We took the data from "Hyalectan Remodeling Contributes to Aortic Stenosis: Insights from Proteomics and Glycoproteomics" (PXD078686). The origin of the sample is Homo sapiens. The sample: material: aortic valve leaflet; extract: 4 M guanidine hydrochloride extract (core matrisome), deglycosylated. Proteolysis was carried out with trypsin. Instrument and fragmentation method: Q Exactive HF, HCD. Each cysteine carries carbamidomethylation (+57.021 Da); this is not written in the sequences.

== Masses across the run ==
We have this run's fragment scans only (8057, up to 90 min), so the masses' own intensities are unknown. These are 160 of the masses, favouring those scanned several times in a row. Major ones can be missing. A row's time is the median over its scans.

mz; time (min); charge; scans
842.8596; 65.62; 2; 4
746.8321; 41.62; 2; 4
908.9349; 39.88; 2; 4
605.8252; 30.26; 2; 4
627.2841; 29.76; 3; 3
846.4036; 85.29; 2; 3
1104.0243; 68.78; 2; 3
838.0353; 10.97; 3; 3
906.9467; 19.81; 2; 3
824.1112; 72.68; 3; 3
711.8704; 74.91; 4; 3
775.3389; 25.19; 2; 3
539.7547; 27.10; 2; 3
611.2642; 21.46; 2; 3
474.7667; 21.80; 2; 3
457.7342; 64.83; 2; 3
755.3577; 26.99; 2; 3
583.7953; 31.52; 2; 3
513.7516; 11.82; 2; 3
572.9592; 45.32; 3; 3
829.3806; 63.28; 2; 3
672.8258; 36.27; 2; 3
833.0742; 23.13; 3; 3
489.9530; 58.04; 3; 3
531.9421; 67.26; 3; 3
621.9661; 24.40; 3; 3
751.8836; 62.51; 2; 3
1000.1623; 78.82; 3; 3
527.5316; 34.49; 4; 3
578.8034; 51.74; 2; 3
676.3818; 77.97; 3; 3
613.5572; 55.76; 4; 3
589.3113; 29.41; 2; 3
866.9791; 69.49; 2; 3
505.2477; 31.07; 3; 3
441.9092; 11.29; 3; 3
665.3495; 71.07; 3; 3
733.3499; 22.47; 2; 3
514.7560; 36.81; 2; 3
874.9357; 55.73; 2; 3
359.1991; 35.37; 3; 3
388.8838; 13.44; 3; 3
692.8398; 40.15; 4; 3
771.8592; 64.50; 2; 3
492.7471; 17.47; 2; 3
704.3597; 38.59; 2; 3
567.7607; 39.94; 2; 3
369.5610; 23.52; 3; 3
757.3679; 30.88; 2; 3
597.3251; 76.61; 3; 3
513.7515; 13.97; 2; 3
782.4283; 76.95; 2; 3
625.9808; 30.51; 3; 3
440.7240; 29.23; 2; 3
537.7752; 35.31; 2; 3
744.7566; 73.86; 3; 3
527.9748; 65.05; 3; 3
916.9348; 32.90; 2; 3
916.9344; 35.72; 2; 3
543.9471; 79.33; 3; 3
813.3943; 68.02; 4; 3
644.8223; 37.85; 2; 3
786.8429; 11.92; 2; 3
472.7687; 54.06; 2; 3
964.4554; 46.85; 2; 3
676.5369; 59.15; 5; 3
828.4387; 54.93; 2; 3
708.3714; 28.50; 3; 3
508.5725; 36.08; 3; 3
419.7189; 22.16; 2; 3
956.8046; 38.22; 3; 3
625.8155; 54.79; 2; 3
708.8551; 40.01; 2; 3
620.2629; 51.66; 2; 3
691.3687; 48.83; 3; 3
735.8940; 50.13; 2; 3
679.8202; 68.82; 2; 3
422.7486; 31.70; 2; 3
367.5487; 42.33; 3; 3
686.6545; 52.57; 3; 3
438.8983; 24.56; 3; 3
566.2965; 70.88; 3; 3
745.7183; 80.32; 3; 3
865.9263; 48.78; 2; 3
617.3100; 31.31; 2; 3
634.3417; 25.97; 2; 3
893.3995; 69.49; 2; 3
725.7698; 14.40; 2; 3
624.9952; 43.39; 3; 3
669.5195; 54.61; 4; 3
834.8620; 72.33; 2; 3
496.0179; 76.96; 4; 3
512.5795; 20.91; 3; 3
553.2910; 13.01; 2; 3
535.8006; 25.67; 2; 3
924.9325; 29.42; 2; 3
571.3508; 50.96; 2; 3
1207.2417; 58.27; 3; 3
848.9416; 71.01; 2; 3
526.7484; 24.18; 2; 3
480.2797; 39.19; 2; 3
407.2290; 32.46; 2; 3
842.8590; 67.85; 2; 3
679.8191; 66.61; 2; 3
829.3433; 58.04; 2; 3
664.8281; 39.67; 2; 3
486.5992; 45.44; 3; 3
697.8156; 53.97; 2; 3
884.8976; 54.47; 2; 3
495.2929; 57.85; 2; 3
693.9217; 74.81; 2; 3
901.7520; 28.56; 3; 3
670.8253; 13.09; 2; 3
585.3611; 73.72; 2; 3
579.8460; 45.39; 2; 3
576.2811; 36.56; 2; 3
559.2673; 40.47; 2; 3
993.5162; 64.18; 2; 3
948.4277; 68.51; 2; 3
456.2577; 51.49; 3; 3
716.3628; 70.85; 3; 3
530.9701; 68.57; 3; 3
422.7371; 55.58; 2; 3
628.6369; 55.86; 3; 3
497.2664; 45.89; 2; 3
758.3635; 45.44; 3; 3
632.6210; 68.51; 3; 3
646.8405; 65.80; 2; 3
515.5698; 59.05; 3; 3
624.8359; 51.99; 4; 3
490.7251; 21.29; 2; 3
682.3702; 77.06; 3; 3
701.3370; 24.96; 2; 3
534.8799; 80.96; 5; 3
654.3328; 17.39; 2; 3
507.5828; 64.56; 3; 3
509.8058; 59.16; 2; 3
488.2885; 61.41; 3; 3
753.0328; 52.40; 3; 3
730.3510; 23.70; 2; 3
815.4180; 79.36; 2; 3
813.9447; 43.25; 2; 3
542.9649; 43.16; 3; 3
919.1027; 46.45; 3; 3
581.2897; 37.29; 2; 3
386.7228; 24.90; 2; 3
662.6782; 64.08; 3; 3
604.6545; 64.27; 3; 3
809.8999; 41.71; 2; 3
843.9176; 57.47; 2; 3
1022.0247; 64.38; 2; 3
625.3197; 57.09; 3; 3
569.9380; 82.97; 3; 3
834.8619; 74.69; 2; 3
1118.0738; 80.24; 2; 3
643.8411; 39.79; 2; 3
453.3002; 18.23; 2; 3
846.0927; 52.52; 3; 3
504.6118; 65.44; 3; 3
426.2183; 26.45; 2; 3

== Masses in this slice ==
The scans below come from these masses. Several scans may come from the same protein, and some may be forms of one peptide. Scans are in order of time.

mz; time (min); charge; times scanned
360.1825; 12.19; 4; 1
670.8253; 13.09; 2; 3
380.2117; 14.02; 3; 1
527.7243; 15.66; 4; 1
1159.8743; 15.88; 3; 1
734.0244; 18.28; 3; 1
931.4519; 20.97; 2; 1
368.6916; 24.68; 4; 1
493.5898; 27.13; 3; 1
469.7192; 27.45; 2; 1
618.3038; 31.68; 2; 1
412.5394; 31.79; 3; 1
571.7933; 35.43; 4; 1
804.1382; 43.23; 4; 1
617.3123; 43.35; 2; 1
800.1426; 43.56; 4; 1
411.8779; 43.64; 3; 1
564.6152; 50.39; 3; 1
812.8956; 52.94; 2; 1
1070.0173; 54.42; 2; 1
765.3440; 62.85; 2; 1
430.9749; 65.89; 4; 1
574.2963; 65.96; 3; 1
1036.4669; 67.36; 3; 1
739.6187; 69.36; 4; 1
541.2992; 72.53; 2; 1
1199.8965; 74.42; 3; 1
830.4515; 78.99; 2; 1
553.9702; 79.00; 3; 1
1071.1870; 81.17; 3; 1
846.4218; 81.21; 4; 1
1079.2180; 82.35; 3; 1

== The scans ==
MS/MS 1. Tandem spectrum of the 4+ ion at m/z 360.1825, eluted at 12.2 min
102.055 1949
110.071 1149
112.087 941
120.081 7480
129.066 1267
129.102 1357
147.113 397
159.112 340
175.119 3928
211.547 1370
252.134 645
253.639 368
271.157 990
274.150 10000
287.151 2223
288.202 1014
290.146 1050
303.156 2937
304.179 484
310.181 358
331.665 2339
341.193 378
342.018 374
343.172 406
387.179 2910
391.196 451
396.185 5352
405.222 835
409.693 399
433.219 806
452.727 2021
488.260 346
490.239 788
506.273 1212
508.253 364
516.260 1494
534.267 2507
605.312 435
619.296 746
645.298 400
Best hit: FRETLEDTRDR, near certain
From: Apolipoprotein B-100 (APOB, P04114)
Matched peaks: [(102.06, "E immonium"), (112.09, "R-NH3 immonium"), (120.08, "F immonium"), (175.12, "y1"), (274.15, "y4^2"), (287.15, "b2-NH3"), (290.15, "y2"), (304.18, "b2"), (331.67, "y5^2"), (387.18, "y6-H2O^2"), (396.19, "y6^2"), (405.22, "a3"), (433.22, "b3"), (452.73, "y7^2"), (506.27, "a4"), (516.26, "b4-H2O"), (534.27, "b4"), (645.30, "y5-NH3")]

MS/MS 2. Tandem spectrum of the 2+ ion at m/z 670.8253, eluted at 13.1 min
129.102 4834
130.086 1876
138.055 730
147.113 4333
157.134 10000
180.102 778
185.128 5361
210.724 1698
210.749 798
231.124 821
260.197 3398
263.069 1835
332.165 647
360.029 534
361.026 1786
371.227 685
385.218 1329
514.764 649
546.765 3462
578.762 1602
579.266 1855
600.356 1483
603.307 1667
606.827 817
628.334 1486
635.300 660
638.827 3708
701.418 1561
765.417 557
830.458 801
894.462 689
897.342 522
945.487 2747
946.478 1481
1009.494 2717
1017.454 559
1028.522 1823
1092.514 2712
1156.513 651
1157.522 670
Best hit: ALM(ox)DETM(ox)KELK, near certain
From: Apolipoprotein E (APOE, P02649)
Matched peaks: [(129.10, "y1-H2O"), (130.09, "y1-NH3"), (147.11, "y1"), (157.13, "a2"), (185.13, "b2"), (260.20, "y2"), (263.07, "internal M(ox)D"), (332.17, "b3"), (371.23, "y3-H2O"), (546.77, "y9-CH4SO^2"), (578.76, "y9^2"), (579.27, "y9^2 iso1"), (603.31, "y10-CH4SO^2"), (635.30, "y10^2"), (638.83, "precursor-CH4SO^2"), (701.42, "y6-CH4SO"), (765.42, "y6"), (830.46, "y7-CH4SO"), (894.46, "y7"), (945.49, "y8-CH4SO"), (1009.49, "y8"), (1017.45, "b9-CH4SO"), (1156.51, "y9"), (1157.52, "y9 iso1")]

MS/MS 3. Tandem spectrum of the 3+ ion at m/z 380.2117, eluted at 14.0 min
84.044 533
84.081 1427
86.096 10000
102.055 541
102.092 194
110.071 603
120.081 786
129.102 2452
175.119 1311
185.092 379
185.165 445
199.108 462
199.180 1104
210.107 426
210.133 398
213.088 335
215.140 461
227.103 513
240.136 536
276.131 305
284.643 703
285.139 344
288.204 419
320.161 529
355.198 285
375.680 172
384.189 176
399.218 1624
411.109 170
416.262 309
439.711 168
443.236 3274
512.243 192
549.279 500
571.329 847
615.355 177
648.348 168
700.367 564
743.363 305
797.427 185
Best hit: LLDPEKPGNR, near certain
From: Extracellular sulfatase Sulf-1 (SULF1, Q8IWU6)
Matched peaks: [(84.04, "E-H2O immonium"), (84.08, "K-NH3 immonium"), (86.10, "L/I immonium"), (102.06, "E immonium"), (175.12, "y1"), (185.09, "internal DP-CO"), (199.11, "internal PE-CO"), (199.18, "a2"), (213.09, "internal DP"), (227.10, "internal PE"), (355.20, "internal PEK"), (399.22, "y7^2"), (443.24, "y4"), (571.33, "y5"), (700.37, "y6"), (797.43, "y7")]

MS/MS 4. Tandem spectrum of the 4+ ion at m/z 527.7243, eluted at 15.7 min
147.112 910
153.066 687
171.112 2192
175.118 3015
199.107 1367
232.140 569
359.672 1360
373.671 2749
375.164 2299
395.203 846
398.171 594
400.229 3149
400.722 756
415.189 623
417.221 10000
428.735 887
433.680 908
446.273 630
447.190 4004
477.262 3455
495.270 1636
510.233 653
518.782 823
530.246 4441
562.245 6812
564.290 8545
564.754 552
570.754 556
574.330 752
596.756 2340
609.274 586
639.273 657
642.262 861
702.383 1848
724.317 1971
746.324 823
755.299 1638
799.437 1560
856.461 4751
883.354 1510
Best hit: unknown

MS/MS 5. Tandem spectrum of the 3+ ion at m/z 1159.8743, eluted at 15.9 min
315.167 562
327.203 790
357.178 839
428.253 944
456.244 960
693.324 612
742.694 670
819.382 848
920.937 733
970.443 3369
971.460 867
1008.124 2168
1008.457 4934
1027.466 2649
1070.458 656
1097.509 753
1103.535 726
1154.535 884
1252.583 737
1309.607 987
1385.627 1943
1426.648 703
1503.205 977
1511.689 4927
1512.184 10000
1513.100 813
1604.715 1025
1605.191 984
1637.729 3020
Best hit: GLVGEP(ox)GP(ox)AGSKGESGNKGEP(ox)GSAGPQGPP(ox)GPSGEEGK, long shot
From: Collagen alpha-2(I) chain (COL1A2, P08123), if the peptide is right
Matched peaks: [(315.17, "y3-H2O"), (327.20, "b4"), (428.25, "a5"), (456.24, "b5"), (819.38, "y18^2"), (920.94, "b20^2"), (970.44, "y10"), (1027.47, "y11"), (1252.58, "y13"), (1309.61, "y14"), (1426.65, "y31^2"), (1511.69, "y33^2"), (1512.18, "y33^2 iso1"), (1604.72, "y35^2"), (1637.73, "y18")]

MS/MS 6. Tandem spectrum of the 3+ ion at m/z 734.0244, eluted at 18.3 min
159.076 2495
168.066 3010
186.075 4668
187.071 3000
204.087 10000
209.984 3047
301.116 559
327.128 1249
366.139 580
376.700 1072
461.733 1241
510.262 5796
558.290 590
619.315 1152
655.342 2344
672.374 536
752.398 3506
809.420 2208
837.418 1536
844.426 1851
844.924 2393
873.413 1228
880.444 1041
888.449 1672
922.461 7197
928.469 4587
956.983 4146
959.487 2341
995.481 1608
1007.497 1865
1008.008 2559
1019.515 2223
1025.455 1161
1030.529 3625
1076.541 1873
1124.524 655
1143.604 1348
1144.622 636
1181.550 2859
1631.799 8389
Best hit: not identified

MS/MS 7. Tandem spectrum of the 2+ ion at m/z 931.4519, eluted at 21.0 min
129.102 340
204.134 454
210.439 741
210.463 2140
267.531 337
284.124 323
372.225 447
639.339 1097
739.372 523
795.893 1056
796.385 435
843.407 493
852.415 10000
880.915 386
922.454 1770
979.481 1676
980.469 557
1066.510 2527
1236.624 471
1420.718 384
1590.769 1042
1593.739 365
Best hit: TGP(ox)P(ox)GPSGISGP(ox)P(ox)GPP(ox)GPAGK, likely; or TGP(ox)P(ox)GPSGISGPP(ox)GP(ox)P(ox)GPAGK, long shot
The peaks do not settle the modification site.
From: Collagen alpha-2(I) chain (COL1A2, P08123), if the peptide is right
Matched peaks (top candidate): [(129.10, "y1-H2O"), (204.13, "y2"), (284.12, "internal GP(ox)P(ox)"), (372.23, "y4"), (639.34, "y7"), (739.37, "y17^2"), (795.89, "y18^2"), (796.39, "b9"), (843.41, "y19-H2O^2"), (852.42, "y19^2"), (880.92, "y20^2"), (922.45, "y10"), (979.48, "y11"), (1066.51, "y12"), (1236.62, "y14"), (1420.72, "y16"), (1590.77, "y18")]

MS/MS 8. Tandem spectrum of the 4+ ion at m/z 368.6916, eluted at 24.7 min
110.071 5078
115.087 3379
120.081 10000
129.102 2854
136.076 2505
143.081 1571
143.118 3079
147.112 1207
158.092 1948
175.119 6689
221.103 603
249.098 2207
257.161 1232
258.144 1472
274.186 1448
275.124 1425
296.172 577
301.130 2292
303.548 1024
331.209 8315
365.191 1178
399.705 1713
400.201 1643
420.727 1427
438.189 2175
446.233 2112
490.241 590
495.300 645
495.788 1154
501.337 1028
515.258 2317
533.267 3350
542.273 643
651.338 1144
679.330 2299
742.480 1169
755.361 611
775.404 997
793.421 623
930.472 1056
Best hit: AAVYHHFISDGVR, near certain
From: Complement C3 (C3, P01024)
Matched peaks: [(110.07, "H immonium"), (115.09, "a2"), (120.08, "F immonium"), (136.08, "Y immonium"), (143.08, "b2"), (158.09, "y1-NH3"), (175.12, "y1"), (257.16, "y2-NH3"), (274.19, "y2"), (275.12, "internal HH"), (301.13, "internal YH"), (331.21, "y3"), (400.20, "internal VYH"), (438.19, "internal YHH"), (446.23, "y4"), (515.26, "y5-H2O"), (533.27, "y5"), (542.27, "b5"), (651.34, "a6"), (679.33, "b6"), (775.40, "y7-H2O"), (793.42, "y7"), (930.47, "y8")]

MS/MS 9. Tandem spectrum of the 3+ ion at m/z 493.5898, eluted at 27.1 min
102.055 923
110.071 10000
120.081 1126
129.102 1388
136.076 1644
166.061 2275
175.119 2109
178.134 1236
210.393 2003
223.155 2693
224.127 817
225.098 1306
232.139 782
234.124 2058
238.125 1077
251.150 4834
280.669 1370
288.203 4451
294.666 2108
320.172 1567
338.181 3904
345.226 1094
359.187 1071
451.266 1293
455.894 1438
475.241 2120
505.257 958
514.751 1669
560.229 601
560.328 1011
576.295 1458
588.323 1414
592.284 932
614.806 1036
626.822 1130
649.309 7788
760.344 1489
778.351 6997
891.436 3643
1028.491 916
Best hit: LHSLHLEGSCLGR, near certain
From: Insulin-like growth factor-binding protein complex acid labile subunit (IGFALS, P35858)
Matched peaks: [(102.06, "E immonium"), (110.07, "H immonium"), (175.12, "y1"), (223.16, "a2"), (225.10, "internal HS"), (232.14, "y2"), (251.15, "b2"), (294.67, "b5^2"), (320.17, "b3-H2O"), (338.18, "b3"), (345.23, "y3"), (451.27, "b4"), (455.89, "y12^3"), (475.24, "internal HSLH"), (505.26, "y4"), (514.75, "y9^2"), (560.33, "a5"), (588.32, "b5"), (592.28, "y5"), (614.81, "y11^2"), (649.31, "y6"), (760.34, "y7-H2O"), (778.35, "y7"), (891.44, "y8"), (1028.49, "y9")]

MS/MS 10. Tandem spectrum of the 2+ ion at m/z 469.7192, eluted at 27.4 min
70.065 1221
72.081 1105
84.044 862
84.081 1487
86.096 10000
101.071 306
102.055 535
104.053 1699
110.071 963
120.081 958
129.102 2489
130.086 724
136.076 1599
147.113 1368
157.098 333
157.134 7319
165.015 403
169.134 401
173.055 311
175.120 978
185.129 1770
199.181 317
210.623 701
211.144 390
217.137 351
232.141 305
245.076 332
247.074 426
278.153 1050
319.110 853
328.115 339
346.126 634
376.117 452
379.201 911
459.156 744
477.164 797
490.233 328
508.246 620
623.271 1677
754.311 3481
Against scan 2, this peptide measures about 402.21 Da lighter. Recurring here: scan 2's b2 and y1. Shifted by that mass: that scan's y9 to 754.31 (y6 here).
Best hit: ALMDETMK, near certain
From: Apolipoprotein E (APOE, P02649)
Matched peaks: [(84.04, "E-H2O immonium"), (84.08, "K-NH3 immonium"), (86.10, "L/I immonium"), (102.06, "E immonium"), (104.05, "M immonium"), (129.10, "y1-H2O"), (130.09, "y1-NH3"), (147.11, "y1"), (157.13, "a2"), (185.13, "b2"), (245.08, "internal DE"), (247.07, "internal MD"), (278.15, "y2"), (328.12, "internal DET-H2O"), (346.13, "internal DET"), (376.12, "internal MDE"), (379.20, "y3"), (477.16, "internal MDET"), (490.23, "y4-H2O"), (508.25, "y4"), (623.27, "y5"), (754.31, "y6")]

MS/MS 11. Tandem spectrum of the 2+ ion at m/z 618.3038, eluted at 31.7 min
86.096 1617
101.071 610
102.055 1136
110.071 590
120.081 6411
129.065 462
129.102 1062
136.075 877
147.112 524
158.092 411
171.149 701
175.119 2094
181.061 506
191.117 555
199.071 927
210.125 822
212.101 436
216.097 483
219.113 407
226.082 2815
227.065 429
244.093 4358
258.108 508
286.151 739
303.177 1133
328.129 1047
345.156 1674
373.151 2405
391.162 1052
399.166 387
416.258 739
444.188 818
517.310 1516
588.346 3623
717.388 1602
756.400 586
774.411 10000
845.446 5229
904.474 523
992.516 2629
Best hit: ENFAGEATLQR, near certain
From: Apolipoprotein B-100 (APOB, P04114)
Matched peaks: [(86.10, "L/I immonium"), (101.07, "Q immonium"), (102.06, "a1"), (120.08, "F immonium"), (129.07, "internal AG"), (158.09, "y1-NH3"), (175.12, "y1"), (191.12, "internal FA-CO"), (216.10, "a2"), (219.11, "internal FA"), (226.08, "b2-H2O"), (227.07, "b2-NH3"), (244.09, "b2"), (258.11, "internal AGE"), (286.15, "y2-NH3"), (303.18, "y2"), (373.15, "b3-H2O"), (391.16, "b3"), (416.26, "y3"), (444.19, "b4-H2O"), (517.31, "y4"), (588.35, "y5"), (717.39, "y6"), (756.40, "y7-H2O"), (774.41, "y7"), (845.45, "y8"), (992.52, "y9")]

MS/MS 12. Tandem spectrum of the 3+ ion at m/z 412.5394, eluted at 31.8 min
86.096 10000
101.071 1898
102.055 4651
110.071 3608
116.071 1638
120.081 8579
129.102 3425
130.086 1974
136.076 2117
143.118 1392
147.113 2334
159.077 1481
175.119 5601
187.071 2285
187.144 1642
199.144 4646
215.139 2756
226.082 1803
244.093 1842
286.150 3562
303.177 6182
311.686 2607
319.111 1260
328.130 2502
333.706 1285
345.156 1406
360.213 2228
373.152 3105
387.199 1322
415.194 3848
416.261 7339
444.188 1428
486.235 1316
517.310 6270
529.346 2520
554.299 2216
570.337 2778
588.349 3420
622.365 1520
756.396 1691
The same neutral mass as scan 11, in a different charge state and at about the same time. The peaks in common include that scan's b2, y1, y2, y3, y4 and y5.
Best hit: ENFAGEATLQR, near certain
From: Apolipoprotein B-100 (APOB, P04114)
Matched peaks: [(86.10, "L/I immonium"), (101.07, "Q immonium"), (102.06, "a1"), (120.08, "F immonium"), (159.08, "internal GE-CO"), (175.12, "y1"), (187.07, "internal GE"), (187.14, "internal TL-CO"), (215.14, "internal TL"), (226.08, "b2-H2O"), (244.09, "b2"), (286.15, "y2-NH3"), (303.18, "y2"), (373.15, "b3-H2O"), (416.26, "y3"), (444.19, "b4-H2O"), (517.31, "y4"), (570.34, "y5-H2O"), (588.35, "y5"), (756.40, "y7-H2O")]

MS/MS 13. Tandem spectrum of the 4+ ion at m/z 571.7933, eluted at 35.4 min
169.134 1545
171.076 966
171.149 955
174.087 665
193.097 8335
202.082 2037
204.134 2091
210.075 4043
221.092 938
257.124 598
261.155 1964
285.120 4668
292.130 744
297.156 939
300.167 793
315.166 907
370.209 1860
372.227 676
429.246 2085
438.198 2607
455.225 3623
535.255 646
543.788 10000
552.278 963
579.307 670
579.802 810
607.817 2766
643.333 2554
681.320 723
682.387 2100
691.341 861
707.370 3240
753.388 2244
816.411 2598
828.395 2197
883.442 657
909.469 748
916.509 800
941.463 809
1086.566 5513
Best hit: GYP(ox)GNIGPVGAAGAP(ox)GPHGPVGPAGK, long shot
From: Collagen alpha-2(I) chain (COL1A2, P08123), if the peptide is right
Matched peaks: [(171.08, "internal P(ox)G"), (193.10, "a2"), (204.13, "y2"), (221.09, "b2"), (257.12, "internal GAAG"), (285.12, "internal P(ox)GN"), (372.23, "y4"), (429.25, "y5"), (455.23, "internal P(ox)GNIG"), (543.79, "y12^2"), (552.28, "internal P(ox)GNIGP"), (579.31, "y13^2"), (607.82, "y14^2"), (643.33, "y15^2"), (682.39, "y8"), (707.37, "y17^2"), (916.51, "y10"), (1086.57, "y12")]

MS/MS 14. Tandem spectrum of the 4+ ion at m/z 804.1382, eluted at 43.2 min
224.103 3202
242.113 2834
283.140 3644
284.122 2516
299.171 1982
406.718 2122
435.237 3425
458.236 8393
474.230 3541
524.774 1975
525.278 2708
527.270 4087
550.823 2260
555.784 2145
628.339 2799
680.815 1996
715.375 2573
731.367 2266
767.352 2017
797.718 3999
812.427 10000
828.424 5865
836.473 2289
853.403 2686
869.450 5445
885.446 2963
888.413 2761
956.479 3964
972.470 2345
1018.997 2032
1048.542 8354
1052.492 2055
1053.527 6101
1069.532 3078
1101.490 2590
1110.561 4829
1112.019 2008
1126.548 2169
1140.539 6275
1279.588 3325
Best hit: GPSGP(ox)P(ox)GPDGNKGEP(ox)GVVGAVGTAGPSGPSGLPGER, long shot; or GPSGPP(ox)GP(ox)DGNKGEP(ox)GVVGAVGTAGPSGPSGLPGER, long shot
The peaks do not settle the modification site.
From: Collagen alpha-2(I) chain (COL1A2, P08123), if the peptide is right
Matched peaks (top candidate): [(224.10, "b3-H2O"), (242.11, "b3"), (284.12, "internal GP(ox)P(ox)"), (406.72, "y8^2"), (458.24, "y4"), (527.27, "y11^2"), (555.78, "y12^2"), (628.34, "y6"), (715.38, "y7"), (812.43, "y8"), (869.45, "y9"), (888.41, "b20^2"), (956.48, "y10"), (972.47, "y32^3"), (1052.49, "b24^2"), (1053.53, "y11"), (1110.56, "y12")]

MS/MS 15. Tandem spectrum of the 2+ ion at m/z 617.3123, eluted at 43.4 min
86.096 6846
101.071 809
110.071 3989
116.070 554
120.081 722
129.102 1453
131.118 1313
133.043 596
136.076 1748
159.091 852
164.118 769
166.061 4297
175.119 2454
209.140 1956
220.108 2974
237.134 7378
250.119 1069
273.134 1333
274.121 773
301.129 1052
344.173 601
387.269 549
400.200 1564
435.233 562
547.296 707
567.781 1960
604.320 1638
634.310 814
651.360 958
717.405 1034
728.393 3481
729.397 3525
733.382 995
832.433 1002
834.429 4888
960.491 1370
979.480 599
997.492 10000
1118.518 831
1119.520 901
Best hit: VHYTVCIWR, near certain
From: Complement C4-B (C4B, P0C0L5) (or a close relative)
Matched peaks: [(86.10, "L/I immonium"), (110.07, "H immonium"), (133.04, "C(cam) immonium"), (136.08, "Y immonium"), (159.09, "W immonium"), (175.12, "y1"), (209.14, "a2"), (237.13, "b2"), (273.13, "internal HY-CO"), (274.12, "internal CI"), (301.13, "internal HY"), (344.17, "y2-NH3"), (400.20, "b3"), (567.78, "y8^2"), (634.31, "y4"), (733.38, "y5"), (834.43, "y6"), (979.48, "y7-H2O"), (997.49, "y7")]

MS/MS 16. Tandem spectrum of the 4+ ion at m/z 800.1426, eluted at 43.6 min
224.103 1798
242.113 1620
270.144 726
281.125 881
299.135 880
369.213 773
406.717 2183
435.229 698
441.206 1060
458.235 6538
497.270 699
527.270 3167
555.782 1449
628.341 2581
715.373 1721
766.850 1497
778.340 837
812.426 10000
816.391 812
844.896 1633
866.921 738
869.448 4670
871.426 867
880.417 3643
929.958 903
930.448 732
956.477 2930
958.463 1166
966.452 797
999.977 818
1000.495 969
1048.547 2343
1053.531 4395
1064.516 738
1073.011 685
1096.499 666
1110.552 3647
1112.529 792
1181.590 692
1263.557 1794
Best hit: GPSGPP(ox)GPDGNKGEP(ox)GVVGAVGTAGPSGPSGLPGER, toss-up
From: Collagen alpha-2(I) chain (COL1A2, P08123), if the peptide is right
Matched peaks: [(224.10, "b3-H2O"), (242.11, "b3"), (270.14, "internal P(ox)GV"), (281.13, "b4-H2O"), (299.14, "b4"), (369.21, "internal P(ox)GVV"), (406.72, "y8^2"), (435.23, "y9^2"), (441.21, "y4-NH3"), (458.24, "y4"), (497.27, "internal P(ox)GVVGA"), (527.27, "y11^2"), (555.78, "y12^2"), (628.34, "y6"), (715.37, "y7"), (766.85, "b17^2"), (778.34, "b9"), (812.43, "y8"), (816.39, "b18^2"), (844.90, "b19^2"), (869.45, "y9"), (880.42, "b20^2"), (929.96, "b21^2"), (956.48, "y10"), (958.46, "b22^2"), (999.98, "b23-H2O^2"), (1053.53, "y11"), (1073.01, "b25^2"), (1110.55, "y12"), (1112.53, "b26-H2O^2"), (1181.59, "y13"), (1263.56, "b14")]

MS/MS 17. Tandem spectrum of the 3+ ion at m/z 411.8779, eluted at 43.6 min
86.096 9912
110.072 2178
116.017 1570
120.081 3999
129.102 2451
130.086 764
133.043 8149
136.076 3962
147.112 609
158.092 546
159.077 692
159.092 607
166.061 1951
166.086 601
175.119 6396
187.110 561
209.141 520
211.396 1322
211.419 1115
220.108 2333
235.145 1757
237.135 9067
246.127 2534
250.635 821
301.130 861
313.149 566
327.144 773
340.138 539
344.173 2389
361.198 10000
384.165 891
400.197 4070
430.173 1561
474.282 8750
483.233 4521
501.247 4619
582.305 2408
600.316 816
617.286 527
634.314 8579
Same neutral mass as scan 15, at another charge and at about the same time. Recurring here: that scan's b2, b3, y1 and y4.
Best hit: VHYTVCIWR, near certain
From: Complement C4-B (C4B, P0C0L5) (or a close relative)
Matched peaks: [(86.10, "L/I immonium"), (110.07, "H immonium"), (133.04, "C(cam) immonium"), (136.08, "Y immonium"), (158.09, "y1-NH3"), (159.09, "W immonium"), (175.12, "y1"), (209.14, "a2"), (237.14, "b2"), (301.13, "internal HY"), (344.17, "y2-NH3"), (361.20, "y2"), (400.20, "b3"), (474.28, "y3"), (483.23, "b4-H2O"), (501.25, "b4"), (582.31, "b5-H2O"), (600.32, "b5"), (617.29, "y4-NH3"), (634.31, "y4")]

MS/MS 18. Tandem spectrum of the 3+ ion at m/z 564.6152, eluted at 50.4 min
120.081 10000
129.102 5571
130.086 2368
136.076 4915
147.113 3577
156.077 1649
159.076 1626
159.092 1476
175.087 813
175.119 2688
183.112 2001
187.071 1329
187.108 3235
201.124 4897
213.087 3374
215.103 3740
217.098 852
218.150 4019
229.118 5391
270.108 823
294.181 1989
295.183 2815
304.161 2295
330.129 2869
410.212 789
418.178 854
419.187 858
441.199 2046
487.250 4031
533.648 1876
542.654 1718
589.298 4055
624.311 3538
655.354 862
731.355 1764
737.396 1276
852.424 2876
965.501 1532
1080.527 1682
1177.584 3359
Best hit: IDVDAPDIDIHGPDAK selected as M+1, very likely
From: Neuroblast differentiation-associated protein AHNAK (AHNAK, Q09666)
Matched peaks: [(129.10, "y1-H2O"), (130.09, "y1-NH3"), (147.11, "y1"), (201.12, "a2"), (218.15, "y2"), (229.12, "b2"), (270.11, "internal GPD"), (330.13, "internal DVD"), (441.20, "internal PDID"), (487.25, "y5"), (589.30, "y11^2"), (624.31, "y6"), (737.40, "y7"), (852.42, "y8"), (965.50, "y9"), (1080.53, "y10"), (1177.58, "y11")]

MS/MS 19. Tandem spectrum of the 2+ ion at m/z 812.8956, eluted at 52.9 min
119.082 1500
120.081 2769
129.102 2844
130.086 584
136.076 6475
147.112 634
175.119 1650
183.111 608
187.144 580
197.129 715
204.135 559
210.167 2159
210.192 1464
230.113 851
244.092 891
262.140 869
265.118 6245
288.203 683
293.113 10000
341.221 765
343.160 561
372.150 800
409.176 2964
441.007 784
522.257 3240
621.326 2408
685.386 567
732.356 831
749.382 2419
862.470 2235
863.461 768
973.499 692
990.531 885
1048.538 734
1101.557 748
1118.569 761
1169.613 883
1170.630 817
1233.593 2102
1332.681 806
Best hit: YEVDQQIQVLM(ox)DK, near certain
From: Apolipoprotein B-100 (APOB, P04114)
Matched peaks: [(129.10, "y1-H2O"), (130.09, "y1-NH3"), (136.08, "Y immonium"), (147.11, "y1"), (244.09, "internal DQ"), (262.14, "y2"), (265.12, "a2"), (293.11, "b2"), (343.16, "internal VDQ"), (372.15, "internal DQQ"), (409.18, "y3"), (522.26, "y4"), (621.33, "y5"), (685.39, "y6-CH4SO"), (732.36, "y6-NH3"), (749.38, "y6"), (862.47, "y7"), (973.50, "y8-NH3"), (990.53, "y8"), (1101.56, "y9-NH3"), (1118.57, "y9"), (1169.61, "y10-CH4SO"), (1332.68, "y11")]

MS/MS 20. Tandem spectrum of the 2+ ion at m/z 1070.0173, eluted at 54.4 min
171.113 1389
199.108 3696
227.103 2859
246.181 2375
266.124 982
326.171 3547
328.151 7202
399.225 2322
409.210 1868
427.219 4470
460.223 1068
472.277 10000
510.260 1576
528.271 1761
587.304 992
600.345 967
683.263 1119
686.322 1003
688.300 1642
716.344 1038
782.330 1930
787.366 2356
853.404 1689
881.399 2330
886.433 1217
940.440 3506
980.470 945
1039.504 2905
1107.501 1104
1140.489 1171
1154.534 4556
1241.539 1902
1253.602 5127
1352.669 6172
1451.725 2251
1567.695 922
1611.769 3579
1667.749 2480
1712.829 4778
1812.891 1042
Best hit: TPEVTCVVVDVSHEDPEVK, near certain
From: Immunoglobulin gamma-1 heavy chain (P0DOX5) (or a close relative)
Matched peaks: [(171.11, "a2"), (199.11, "b2"), (227.10, "internal PE"), (246.18, "y2"), (326.17, "internal PEV"), (328.15, "b3"), (399.23, "a4"), (409.21, "b4-H2O"), (427.22, "b4"), (460.22, "internal VTCV"), (472.28, "y4"), (510.26, "b5-H2O"), (528.27, "b5"), (587.30, "y5"), (686.32, "internal PEVTCV"), (688.30, "b6"), (716.34, "y6"), (787.37, "b7"), (853.40, "y7"), (886.43, "b8"), (940.44, "y8"), (1039.50, "y9"), (1154.53, "y10"), (1253.60, "y11"), (1352.67, "y12"), (1611.77, "y14"), (1667.75, "b15"), (1712.83, "y15")]

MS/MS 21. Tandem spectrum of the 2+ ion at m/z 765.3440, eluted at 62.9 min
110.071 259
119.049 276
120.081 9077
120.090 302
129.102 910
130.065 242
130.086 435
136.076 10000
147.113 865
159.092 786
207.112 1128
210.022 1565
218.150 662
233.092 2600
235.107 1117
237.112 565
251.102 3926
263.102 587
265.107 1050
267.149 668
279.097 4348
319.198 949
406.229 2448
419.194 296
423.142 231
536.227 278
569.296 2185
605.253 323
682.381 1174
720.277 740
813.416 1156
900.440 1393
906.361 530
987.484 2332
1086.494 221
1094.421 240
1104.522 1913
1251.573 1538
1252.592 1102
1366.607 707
Best hit: YDFN(deam)SSMLYSTAK selected as M+2, toss-up; or YDFNSSMLYSTAK selected as M+3, long shot
The 1 Da shift has two readings: isotope or deamidation.
From: Apolipoprotein B-100 (APOB, P04114)
Matched peaks (top candidate): [(120.08, "F immonium"), (129.10, "y1-H2O"), (130.09, "y1-NH3"), (136.08, "Y immonium"), (147.11, "y1"), (218.15, "y2"), (235.11, "internal DF-CO"), (251.10, "a2"), (263.10, "internal DF"), (279.10, "b2"), (319.20, "y3"), (406.23, "y4"), (419.19, "internal SSML"), (569.30, "y5"), (682.38, "y6"), (813.42, "y7"), (900.44, "y8"), (987.48, "y9")]

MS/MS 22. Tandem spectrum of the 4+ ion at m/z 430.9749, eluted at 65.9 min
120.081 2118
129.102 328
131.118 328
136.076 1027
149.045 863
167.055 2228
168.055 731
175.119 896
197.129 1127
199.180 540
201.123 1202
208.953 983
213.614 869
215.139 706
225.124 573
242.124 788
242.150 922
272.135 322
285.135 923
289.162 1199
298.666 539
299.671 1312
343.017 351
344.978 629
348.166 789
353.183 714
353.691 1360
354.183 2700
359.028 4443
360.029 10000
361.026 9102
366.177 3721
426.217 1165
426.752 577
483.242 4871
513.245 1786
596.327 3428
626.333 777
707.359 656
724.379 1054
Best hit: DLHFLEELQLGHNR, near certain
From: Insulin-like growth factor-binding protein complex acid labile subunit (IGFALS, P35858)
Matched peaks: [(120.08, "F immonium"), (175.12, "y1"), (201.12, "a2"), (213.61, "y3^2"), (242.12, "y4^2"), (242.15, "internal LQ"), (272.14, "y2-NH3"), (285.14, "internal HF"), (289.16, "y2"), (298.67, "y5^2"), (348.17, "b3-H2O"), (354.18, "y6-NH3^2"), (366.18, "b3"), (426.22, "y3"), (483.24, "y4"), (513.25, "b4"), (596.33, "y5"), (626.33, "b5"), (707.36, "y6-NH3"), (724.38, "y6")]

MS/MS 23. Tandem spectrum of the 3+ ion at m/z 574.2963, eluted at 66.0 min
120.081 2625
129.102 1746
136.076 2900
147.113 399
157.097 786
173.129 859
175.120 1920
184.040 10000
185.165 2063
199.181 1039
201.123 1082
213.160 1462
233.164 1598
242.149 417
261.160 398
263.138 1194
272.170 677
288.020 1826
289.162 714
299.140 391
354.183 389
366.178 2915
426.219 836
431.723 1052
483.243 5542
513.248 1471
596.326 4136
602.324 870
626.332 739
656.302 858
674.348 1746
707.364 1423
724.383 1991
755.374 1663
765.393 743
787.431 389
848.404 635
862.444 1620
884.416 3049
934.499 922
The same neutral mass as scan 22, at another charge and at about the same time. Shared peaks include that scan's b4, b5, y1, y2, y3, y4, y5 and y6.
Best hit: DLHFLEELQLGHNR, near certain
From: Insulin-like growth factor-binding protein complex acid labile subunit (IGFALS, P35858)
Matched peaks: [(120.08, "F immonium"), (175.12, "y1"), (201.12, "a2"), (233.16, "internal FL-CO"), (242.15, "internal LQ"), (261.16, "internal FL"), (289.16, "y2"), (354.18, "y6-NH3^2"), (366.18, "b3"), (426.22, "y3"), (483.24, "y4"), (513.25, "b4"), (596.33, "y5"), (626.33, "b5"), (707.36, "y6-NH3"), (724.38, "y6"), (755.37, "b6"), (884.42, "b7")]

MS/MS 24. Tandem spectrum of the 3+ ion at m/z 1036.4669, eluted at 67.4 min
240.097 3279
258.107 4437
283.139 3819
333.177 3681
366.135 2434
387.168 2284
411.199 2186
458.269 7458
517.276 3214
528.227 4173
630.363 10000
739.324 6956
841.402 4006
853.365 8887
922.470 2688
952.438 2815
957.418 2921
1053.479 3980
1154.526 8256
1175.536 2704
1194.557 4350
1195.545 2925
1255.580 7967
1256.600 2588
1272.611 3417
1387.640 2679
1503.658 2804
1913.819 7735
Best hit: EQFCPPPPQIPNAQN(deam)MTTTVNYQDGEK selected as M+2, toss-up; or EQFCPPPPQIPN(deam)AQNMTTTVNYQDGEK selected as M+2, long shot; or EQFCPPPPQIPNAQ(deam)NMTTTVNYQDGEK selected as M+2, long shot; or EQFCPPPPQIPNAQNMTTTVNYQDGEK selected as M+3, long shot
The 1 Da shift has two readings: isotope or deamidation.
From: Complement factor H-related protein 5 (CFHR5, Q9BXR6)
Matched peaks (top candidate): [(240.10, "b2-H2O"), (258.11, "b2"), (283.14, "internal PNA"), (333.18, "y3"), (387.17, "b3-H2O"), (411.20, "internal PNAQ"), (517.28, "internal PPPPQ"), (630.36, "internal PPPPQI"), (739.32, "y6"), (853.37, "y7"), (952.44, "y8"), (1053.48, "y9"), (1154.53, "y10"), (1194.56, "b10"), (1255.58, "y11"), (1387.64, "b12-H2O")]

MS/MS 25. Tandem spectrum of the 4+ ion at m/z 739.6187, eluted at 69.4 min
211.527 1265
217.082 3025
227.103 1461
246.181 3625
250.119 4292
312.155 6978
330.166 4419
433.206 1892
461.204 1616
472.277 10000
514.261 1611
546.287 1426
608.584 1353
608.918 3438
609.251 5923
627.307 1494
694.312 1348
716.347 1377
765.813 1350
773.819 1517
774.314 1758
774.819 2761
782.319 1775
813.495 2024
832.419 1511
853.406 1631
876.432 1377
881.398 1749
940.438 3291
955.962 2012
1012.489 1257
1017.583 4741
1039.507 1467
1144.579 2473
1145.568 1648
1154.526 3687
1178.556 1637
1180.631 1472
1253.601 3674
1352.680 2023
Against scan 20, the neutral mass is about 816.43 Da heavier. Recurring here: that scan's y4, y6, y7, y8, y9, y10, y11 and y12.
Best hit: DTLMISRTPEVTCVVVDVSHEDPEVK, near certain
From: Immunoglobulin gamma-1 heavy chain (P0DOX5) (or a close relative)
Matched peaks: [(217.08, "b2"), (227.10, "internal PE"), (246.18, "y2"), (312.16, "b3-H2O"), (330.17, "b3"), (461.20, "b4"), (472.28, "y4"), (627.31, "y11^2"), (716.35, "y6"), (832.42, "y22^3"), (853.41, "y7"), (940.44, "y8"), (1039.51, "y9"), (1154.53, "y10"), (1253.60, "y11"), (1352.68, "y12")]

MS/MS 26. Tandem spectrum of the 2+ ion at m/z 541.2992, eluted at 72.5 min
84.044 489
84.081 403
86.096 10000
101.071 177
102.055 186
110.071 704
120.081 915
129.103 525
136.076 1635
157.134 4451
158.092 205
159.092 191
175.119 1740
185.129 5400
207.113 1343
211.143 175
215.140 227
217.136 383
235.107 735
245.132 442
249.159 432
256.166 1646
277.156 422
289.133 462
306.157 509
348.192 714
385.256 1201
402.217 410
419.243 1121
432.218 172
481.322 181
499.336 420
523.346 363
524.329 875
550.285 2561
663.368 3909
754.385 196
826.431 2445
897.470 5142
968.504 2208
Best hit: LAAYLMLMR, near certain
From: Apolipoprotein B-100 (APOB, P04114)
Matched peaks: [(86.10, "L/I immonium"), (136.08, "Y immonium"), (157.13, "a2"), (158.09, "y1-NH3"), (175.12, "y1"), (185.13, "b2"), (207.11, "internal AY-CO"), (217.14, "internal LM-CO"), (235.11, "internal AY"), (245.13, "internal LM"), (249.16, "internal YL-CO"), (256.17, "b3"), (277.16, "internal YL"), (289.13, "y2-NH3"), (306.16, "y2"), (348.19, "internal AYL"), (402.22, "y3-NH3"), (419.24, "y3"), (550.29, "y4"), (663.37, "y5"), (826.43, "y6"), (897.47, "y7"), (968.50, "y8")]

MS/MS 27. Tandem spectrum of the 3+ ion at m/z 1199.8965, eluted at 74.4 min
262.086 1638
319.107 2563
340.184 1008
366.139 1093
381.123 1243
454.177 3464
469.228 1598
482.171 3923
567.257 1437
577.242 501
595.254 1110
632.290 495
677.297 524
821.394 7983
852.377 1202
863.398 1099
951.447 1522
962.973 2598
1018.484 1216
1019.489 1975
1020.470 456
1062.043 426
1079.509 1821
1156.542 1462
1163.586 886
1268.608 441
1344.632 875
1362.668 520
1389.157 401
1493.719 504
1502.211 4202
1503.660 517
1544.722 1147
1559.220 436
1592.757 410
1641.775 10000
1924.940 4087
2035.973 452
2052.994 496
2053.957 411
Best hit: TCGYIPELEYGYVQPSVPPYQHGVSVEVNCR, very likely
From: Complement factor H-related protein 5 (CFHR5, Q9BXR6)
Matched peaks: [(262.09, "b2"), (319.11, "b3"), (340.18, "internal IPE"), (381.12, "internal CGY"), (454.18, "a4"), (469.23, "internal PELE"), (482.17, "b4"), (567.26, "a5"), (577.24, "b5-H2O"), (595.25, "b5"), (632.29, "internal PELEY"), (677.30, "y5"), (821.39, "y14^2"), (863.40, "y7"), (962.97, "y17^2"), (1018.48, "y18-NH3^2"), (1019.49, "y9"), (1156.54, "y10"), (1389.16, "y24^2"), (1493.72, "y26-NH3^2"), (1502.21, "y26^2"), (1544.72, "y13"), (1641.78, "y14"), (1924.94, "y17"), (2035.97, "b18-H2O"), (2052.99, "y18"), (2053.96, "b18")]

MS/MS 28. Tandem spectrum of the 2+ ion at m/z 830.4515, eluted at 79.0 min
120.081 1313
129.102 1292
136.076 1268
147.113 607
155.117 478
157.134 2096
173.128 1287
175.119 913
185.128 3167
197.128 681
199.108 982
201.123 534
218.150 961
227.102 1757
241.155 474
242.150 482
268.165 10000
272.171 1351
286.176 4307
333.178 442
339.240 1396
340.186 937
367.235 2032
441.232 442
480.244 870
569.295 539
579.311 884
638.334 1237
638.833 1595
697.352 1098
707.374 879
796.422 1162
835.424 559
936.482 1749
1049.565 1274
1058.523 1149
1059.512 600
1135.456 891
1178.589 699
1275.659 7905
Best hit: ALTVPELTQQVFDAK, near certain
From: Tubulin beta chain (TUBB, P07437)
Matched peaks: [(120.08, "F immonium"), (129.10, "y1-H2O"), (147.11, "y1"), (157.13, "a2"), (185.13, "b2"), (197.13, "internal VP"), (199.11, "internal PE-CO"), (201.12, "y2-NH3"), (218.15, "y2"), (227.10, "internal PE"), (268.17, "b3-H2O"), (286.18, "b3"), (333.18, "y3"), (340.19, "internal PEL"), (367.24, "b4-H2O"), (441.23, "internal PELT"), (480.24, "y4"), (569.30, "internal PELTQ"), (579.31, "y5"), (638.33, "y11^2"), (638.83, "y11^2 iso1"), (697.35, "internal PELTQQ"), (707.37, "y6"), (835.42, "y7"), (936.48, "y8"), (1049.57, "y9"), (1178.59, "y10"), (1275.66, "y11")]

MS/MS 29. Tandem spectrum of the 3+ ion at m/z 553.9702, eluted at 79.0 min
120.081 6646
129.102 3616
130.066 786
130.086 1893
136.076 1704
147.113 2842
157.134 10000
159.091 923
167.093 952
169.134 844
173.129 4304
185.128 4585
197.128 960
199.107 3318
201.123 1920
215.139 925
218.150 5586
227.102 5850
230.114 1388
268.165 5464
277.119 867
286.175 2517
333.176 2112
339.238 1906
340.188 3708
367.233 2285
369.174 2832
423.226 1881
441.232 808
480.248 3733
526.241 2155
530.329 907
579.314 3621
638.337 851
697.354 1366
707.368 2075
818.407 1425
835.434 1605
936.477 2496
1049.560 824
The same neutral mass as scan 28, at another charge and at about the same time. Shared peaks include that scan's y3, y4, y5, y6, y7, y8, y9 and y11^2.
Best hit: ALTVPELTQQVFDAK, near certain
From: Tubulin beta chain (TUBB, P07437)
Matched peaks: [(120.08, "F immonium"), (129.10, "y1-H2O"), (130.09, "y1-NH3"), (147.11, "y1"), (157.13, "a2"), (167.09, "y3^2"), (169.13, "internal VP-CO"), (185.13, "b2"), (197.13, "internal VP"), (199.11, "internal PE-CO"), (201.12, "y2-NH3"), (215.14, "internal LT"), (218.15, "y2"), (227.10, "internal PE"), (230.11, "internal TQ"), (268.17, "b3-H2O"), (286.18, "b3"), (333.18, "y3"), (340.19, "internal PEL"), (367.23, "b4-H2O"), (441.23, "internal PELT"), (480.25, "y4"), (579.31, "y5"), (638.34, "y11^2"), (697.35, "internal PELTQQ"), (707.37, "y6"), (818.41, "y7-NH3"), (835.43, "y7"), (936.48, "y8"), (1049.56, "y9")]

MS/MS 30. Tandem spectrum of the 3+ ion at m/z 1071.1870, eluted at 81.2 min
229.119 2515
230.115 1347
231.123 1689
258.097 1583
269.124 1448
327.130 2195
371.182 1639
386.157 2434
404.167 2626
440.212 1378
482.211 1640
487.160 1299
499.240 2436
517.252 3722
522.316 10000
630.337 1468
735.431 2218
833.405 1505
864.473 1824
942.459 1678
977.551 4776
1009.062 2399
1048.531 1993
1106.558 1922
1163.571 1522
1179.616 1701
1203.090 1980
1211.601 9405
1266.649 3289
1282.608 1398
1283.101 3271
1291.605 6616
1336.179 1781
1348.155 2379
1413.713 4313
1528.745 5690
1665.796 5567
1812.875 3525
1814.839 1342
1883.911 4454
Best hit: IN(deam)GTQICPNDLVAFHDFSSDLENVPHLR selected as M+2, very likely
From: Prolargin (PRELP, P51888)
Matched peaks: [(229.12, "b2"), (230.12, "internal TQ"), (327.13, "internal PND"), (487.16, "internal CPND"), (522.32, "y4"), (735.43, "y6"), (833.41, "y14^2"), (864.47, "y7"), (942.46, "y16^2"), (977.55, "y8"), (1048.53, "y18^2"), (1179.62, "y10"), (1203.09, "y21-NH3^2"), (1211.60, "y21^2"), (1266.65, "y11"), (1282.61, "y22-H2O^2"), (1283.10, "y22-NH3^2"), (1291.61, "y22^2"), (1348.16, "y23^2"), (1413.71, "y12"), (1528.75, "y13"), (1665.80, "y14"), (1812.88, "y15"), (1883.91, "y16")]

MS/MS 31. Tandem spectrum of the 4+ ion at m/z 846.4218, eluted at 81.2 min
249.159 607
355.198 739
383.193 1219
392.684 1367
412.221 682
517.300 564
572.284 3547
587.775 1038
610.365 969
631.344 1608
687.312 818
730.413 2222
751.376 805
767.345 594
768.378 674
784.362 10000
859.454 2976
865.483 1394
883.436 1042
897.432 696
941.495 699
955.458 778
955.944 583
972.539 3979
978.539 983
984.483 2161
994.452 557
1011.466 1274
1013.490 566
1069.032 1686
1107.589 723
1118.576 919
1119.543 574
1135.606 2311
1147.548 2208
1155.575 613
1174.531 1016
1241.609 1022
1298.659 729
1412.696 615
Best hit: KVPDGLPSALEQLYMEHNNVYTVPDSYFR, very likely
From: Fibromodulin (FMOD, Q06828)
Matched peaks: [(355.20, "internal GLPS"), (383.19, "internal PDGL"), (392.68, "y6^2"), (572.28, "y4"), (610.37, "b6"), (687.31, "y5"), (767.35, "y6-NH3"), (784.36, "y6"), (865.48, "b9"), (883.44, "y7"), (984.48, "y8"), (1069.03, "b19^2"), (1118.58, "b20^2"), (1147.55, "y9"), (1241.61, "b22-H2O^2")]

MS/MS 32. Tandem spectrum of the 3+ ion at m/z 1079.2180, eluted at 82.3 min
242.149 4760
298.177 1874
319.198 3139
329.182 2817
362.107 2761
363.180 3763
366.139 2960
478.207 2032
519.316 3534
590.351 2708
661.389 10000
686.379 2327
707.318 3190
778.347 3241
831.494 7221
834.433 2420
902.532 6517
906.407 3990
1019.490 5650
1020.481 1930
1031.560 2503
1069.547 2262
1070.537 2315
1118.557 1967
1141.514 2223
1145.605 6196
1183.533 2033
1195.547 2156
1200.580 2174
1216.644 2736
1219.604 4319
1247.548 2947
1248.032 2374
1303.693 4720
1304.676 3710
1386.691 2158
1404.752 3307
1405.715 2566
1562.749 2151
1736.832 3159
Best hit: IQSPLFTLDANADIGNGTTSANEAGIAASITAK selected as M+3, toss-up; or IQSPLFTLDANADIGN(deam)GTTSANEAGIAASITAK selected as M+2, long shot
The 1 Da shift has two readings: isotope or deamidation.
From: Apolipoprotein B-100 (APOB, P04114)
Matched peaks (top candidate): [(242.15, "b2"), (298.18, "internal SPL"), (319.20, "y3"), (329.18, "b3"), (519.32, "y5"), (590.35, "y6"), (661.39, "y7"), (686.38, "b6"), (831.49, "y9"), (902.53, "y10"), (1031.56, "y11"), (1069.55, "b10-NH3"), (1145.61, "y12"), (1216.64, "y13"), (1303.69, "y14"), (1386.69, "b13"), (1404.75, "y15")]

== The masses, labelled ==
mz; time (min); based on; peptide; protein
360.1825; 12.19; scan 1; FRETLEDTRDR; APOB
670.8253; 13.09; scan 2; ALM(ox)DETM(ox)KELK; APOE
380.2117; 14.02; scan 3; LLDPEKPGNR; SULF1
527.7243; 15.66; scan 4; unlabelled; -
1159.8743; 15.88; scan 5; GLVGEP(ox)GP(ox)AGSKGESGNKGEP(ox)GSAGPQGPP(ox)GPSGEEGK (only a guess); COL1A2, if the peptide is right
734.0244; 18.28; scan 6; unlabelled; -
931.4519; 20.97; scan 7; TGP(ox)P(ox)GPSGISGP(ox)P(ox)GPP(ox)GPAGK (uncertain); COL1A2, if the peptide is right
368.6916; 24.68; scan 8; AAVYHHFISDGVR; C3
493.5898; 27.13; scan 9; LHSLHLEGSCLGR; IGFALS
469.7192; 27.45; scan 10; ALMDETMK; APOE
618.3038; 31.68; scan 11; ENFAGEATLQR; APOB
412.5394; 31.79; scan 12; ENFAGEATLQR; APOB
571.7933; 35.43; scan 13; GYP(ox)GNIGPVGAAGAP(ox)GPHGPVGPAGK (only a guess); COL1A2, if the peptide is right
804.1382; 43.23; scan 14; GPSGP(ox)P(ox)GPDGNKGEP(ox)GVVGAVGTAGPSGPSGLPGER (only a guess); COL1A2, if the peptide is right
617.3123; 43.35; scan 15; VHYTVCIWR; C4B (or a close relative)
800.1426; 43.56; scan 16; GPSGPP(ox)GPDGNKGEP(ox)GVVGAVGTAGPSGPSGLPGER (uncertain); COL1A2, if the peptide is right
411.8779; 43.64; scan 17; VHYTVCIWR; C4B (or a close relative)
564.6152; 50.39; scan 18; IDVDAPDIDIHGPDAK selected as M+1; AHNAK
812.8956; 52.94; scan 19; YEVDQQIQVLM(ox)DK; APOB
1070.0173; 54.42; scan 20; TPEVTCVVVDVSHEDPEVK; Immunoglobulin gamma-1 heavy chain (P0DOX5) (or a close relative)
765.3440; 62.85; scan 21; YDFN(deam)SSMLYSTAK selected as M+2 (uncertain); APOB
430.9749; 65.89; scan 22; DLHFLEELQLGHNR; IGFALS
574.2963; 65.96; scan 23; DLHFLEELQLGHNR; IGFALS
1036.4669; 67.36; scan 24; EQFCPPPPQIPNAQN(deam)MTTTVNYQDGEK selected as M+2 (uncertain); CFHR5
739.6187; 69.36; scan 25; DTLMISRTPEVTCVVVDVSHEDPEVK; Immunoglobulin gamma-1 heavy chain (P0DOX5) (or a close relative)
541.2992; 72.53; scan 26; LAAYLMLMR; APOB
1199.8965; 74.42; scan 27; TCGYIPELEYGYVQPSVPPYQHGVSVEVNCR; CFHR5
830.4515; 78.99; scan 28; ALTVPELTQQVFDAK; TUBB
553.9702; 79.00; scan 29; ALTVPELTQQVFDAK; TUBB
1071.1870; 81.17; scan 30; IN(deam)GTQICPNDLVAFHDFSSDLENVPHLR selected as M+2; PRELP
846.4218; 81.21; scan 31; KVPDGLPSALEQLYMEHNNVYTVPDSYFR; FMOD
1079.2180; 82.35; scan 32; IQSPLFTLDANADIGNGTTSANEAGIAASITAK selected as M+3 (uncertain); APOB

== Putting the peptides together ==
- Scans 1, 11, 12, 19, 21, 26 and 32: 6 peptides of Apolipoprotein B-100 (APOB, P04114). These scans cover residues 559-567, 2348-2360, 2512-2522, 2764-2796, 3462-3474 and 3548-3558 of its 4563 residues.
- Scans 2 and 10: 2 peptides of Apolipoprotein E (APOE, P02649). These scans cover residues 80-90 of its 317 residues.
- Scans 9, 22 and 23: 2 peptides of Insulin-like growth factor-binding protein complex acid labile subunit (IGFALS, P35858). These scans cover residues 312-325 and 388-400 of its 605 residues.
- Scans 20 and 25: 2 peptides of Immunoglobulin gamma-1 heavy chain (P0DOX5). These scans cover residues 251-276 of its 449 residues. Each could also come from a close relative.
- Scans 24 and 27: 2 peptides of Complement factor H-related protein 5 (CFHR5, Q9BXR6). These scans cover residues 268-298 and 386-412 of its 569 residues.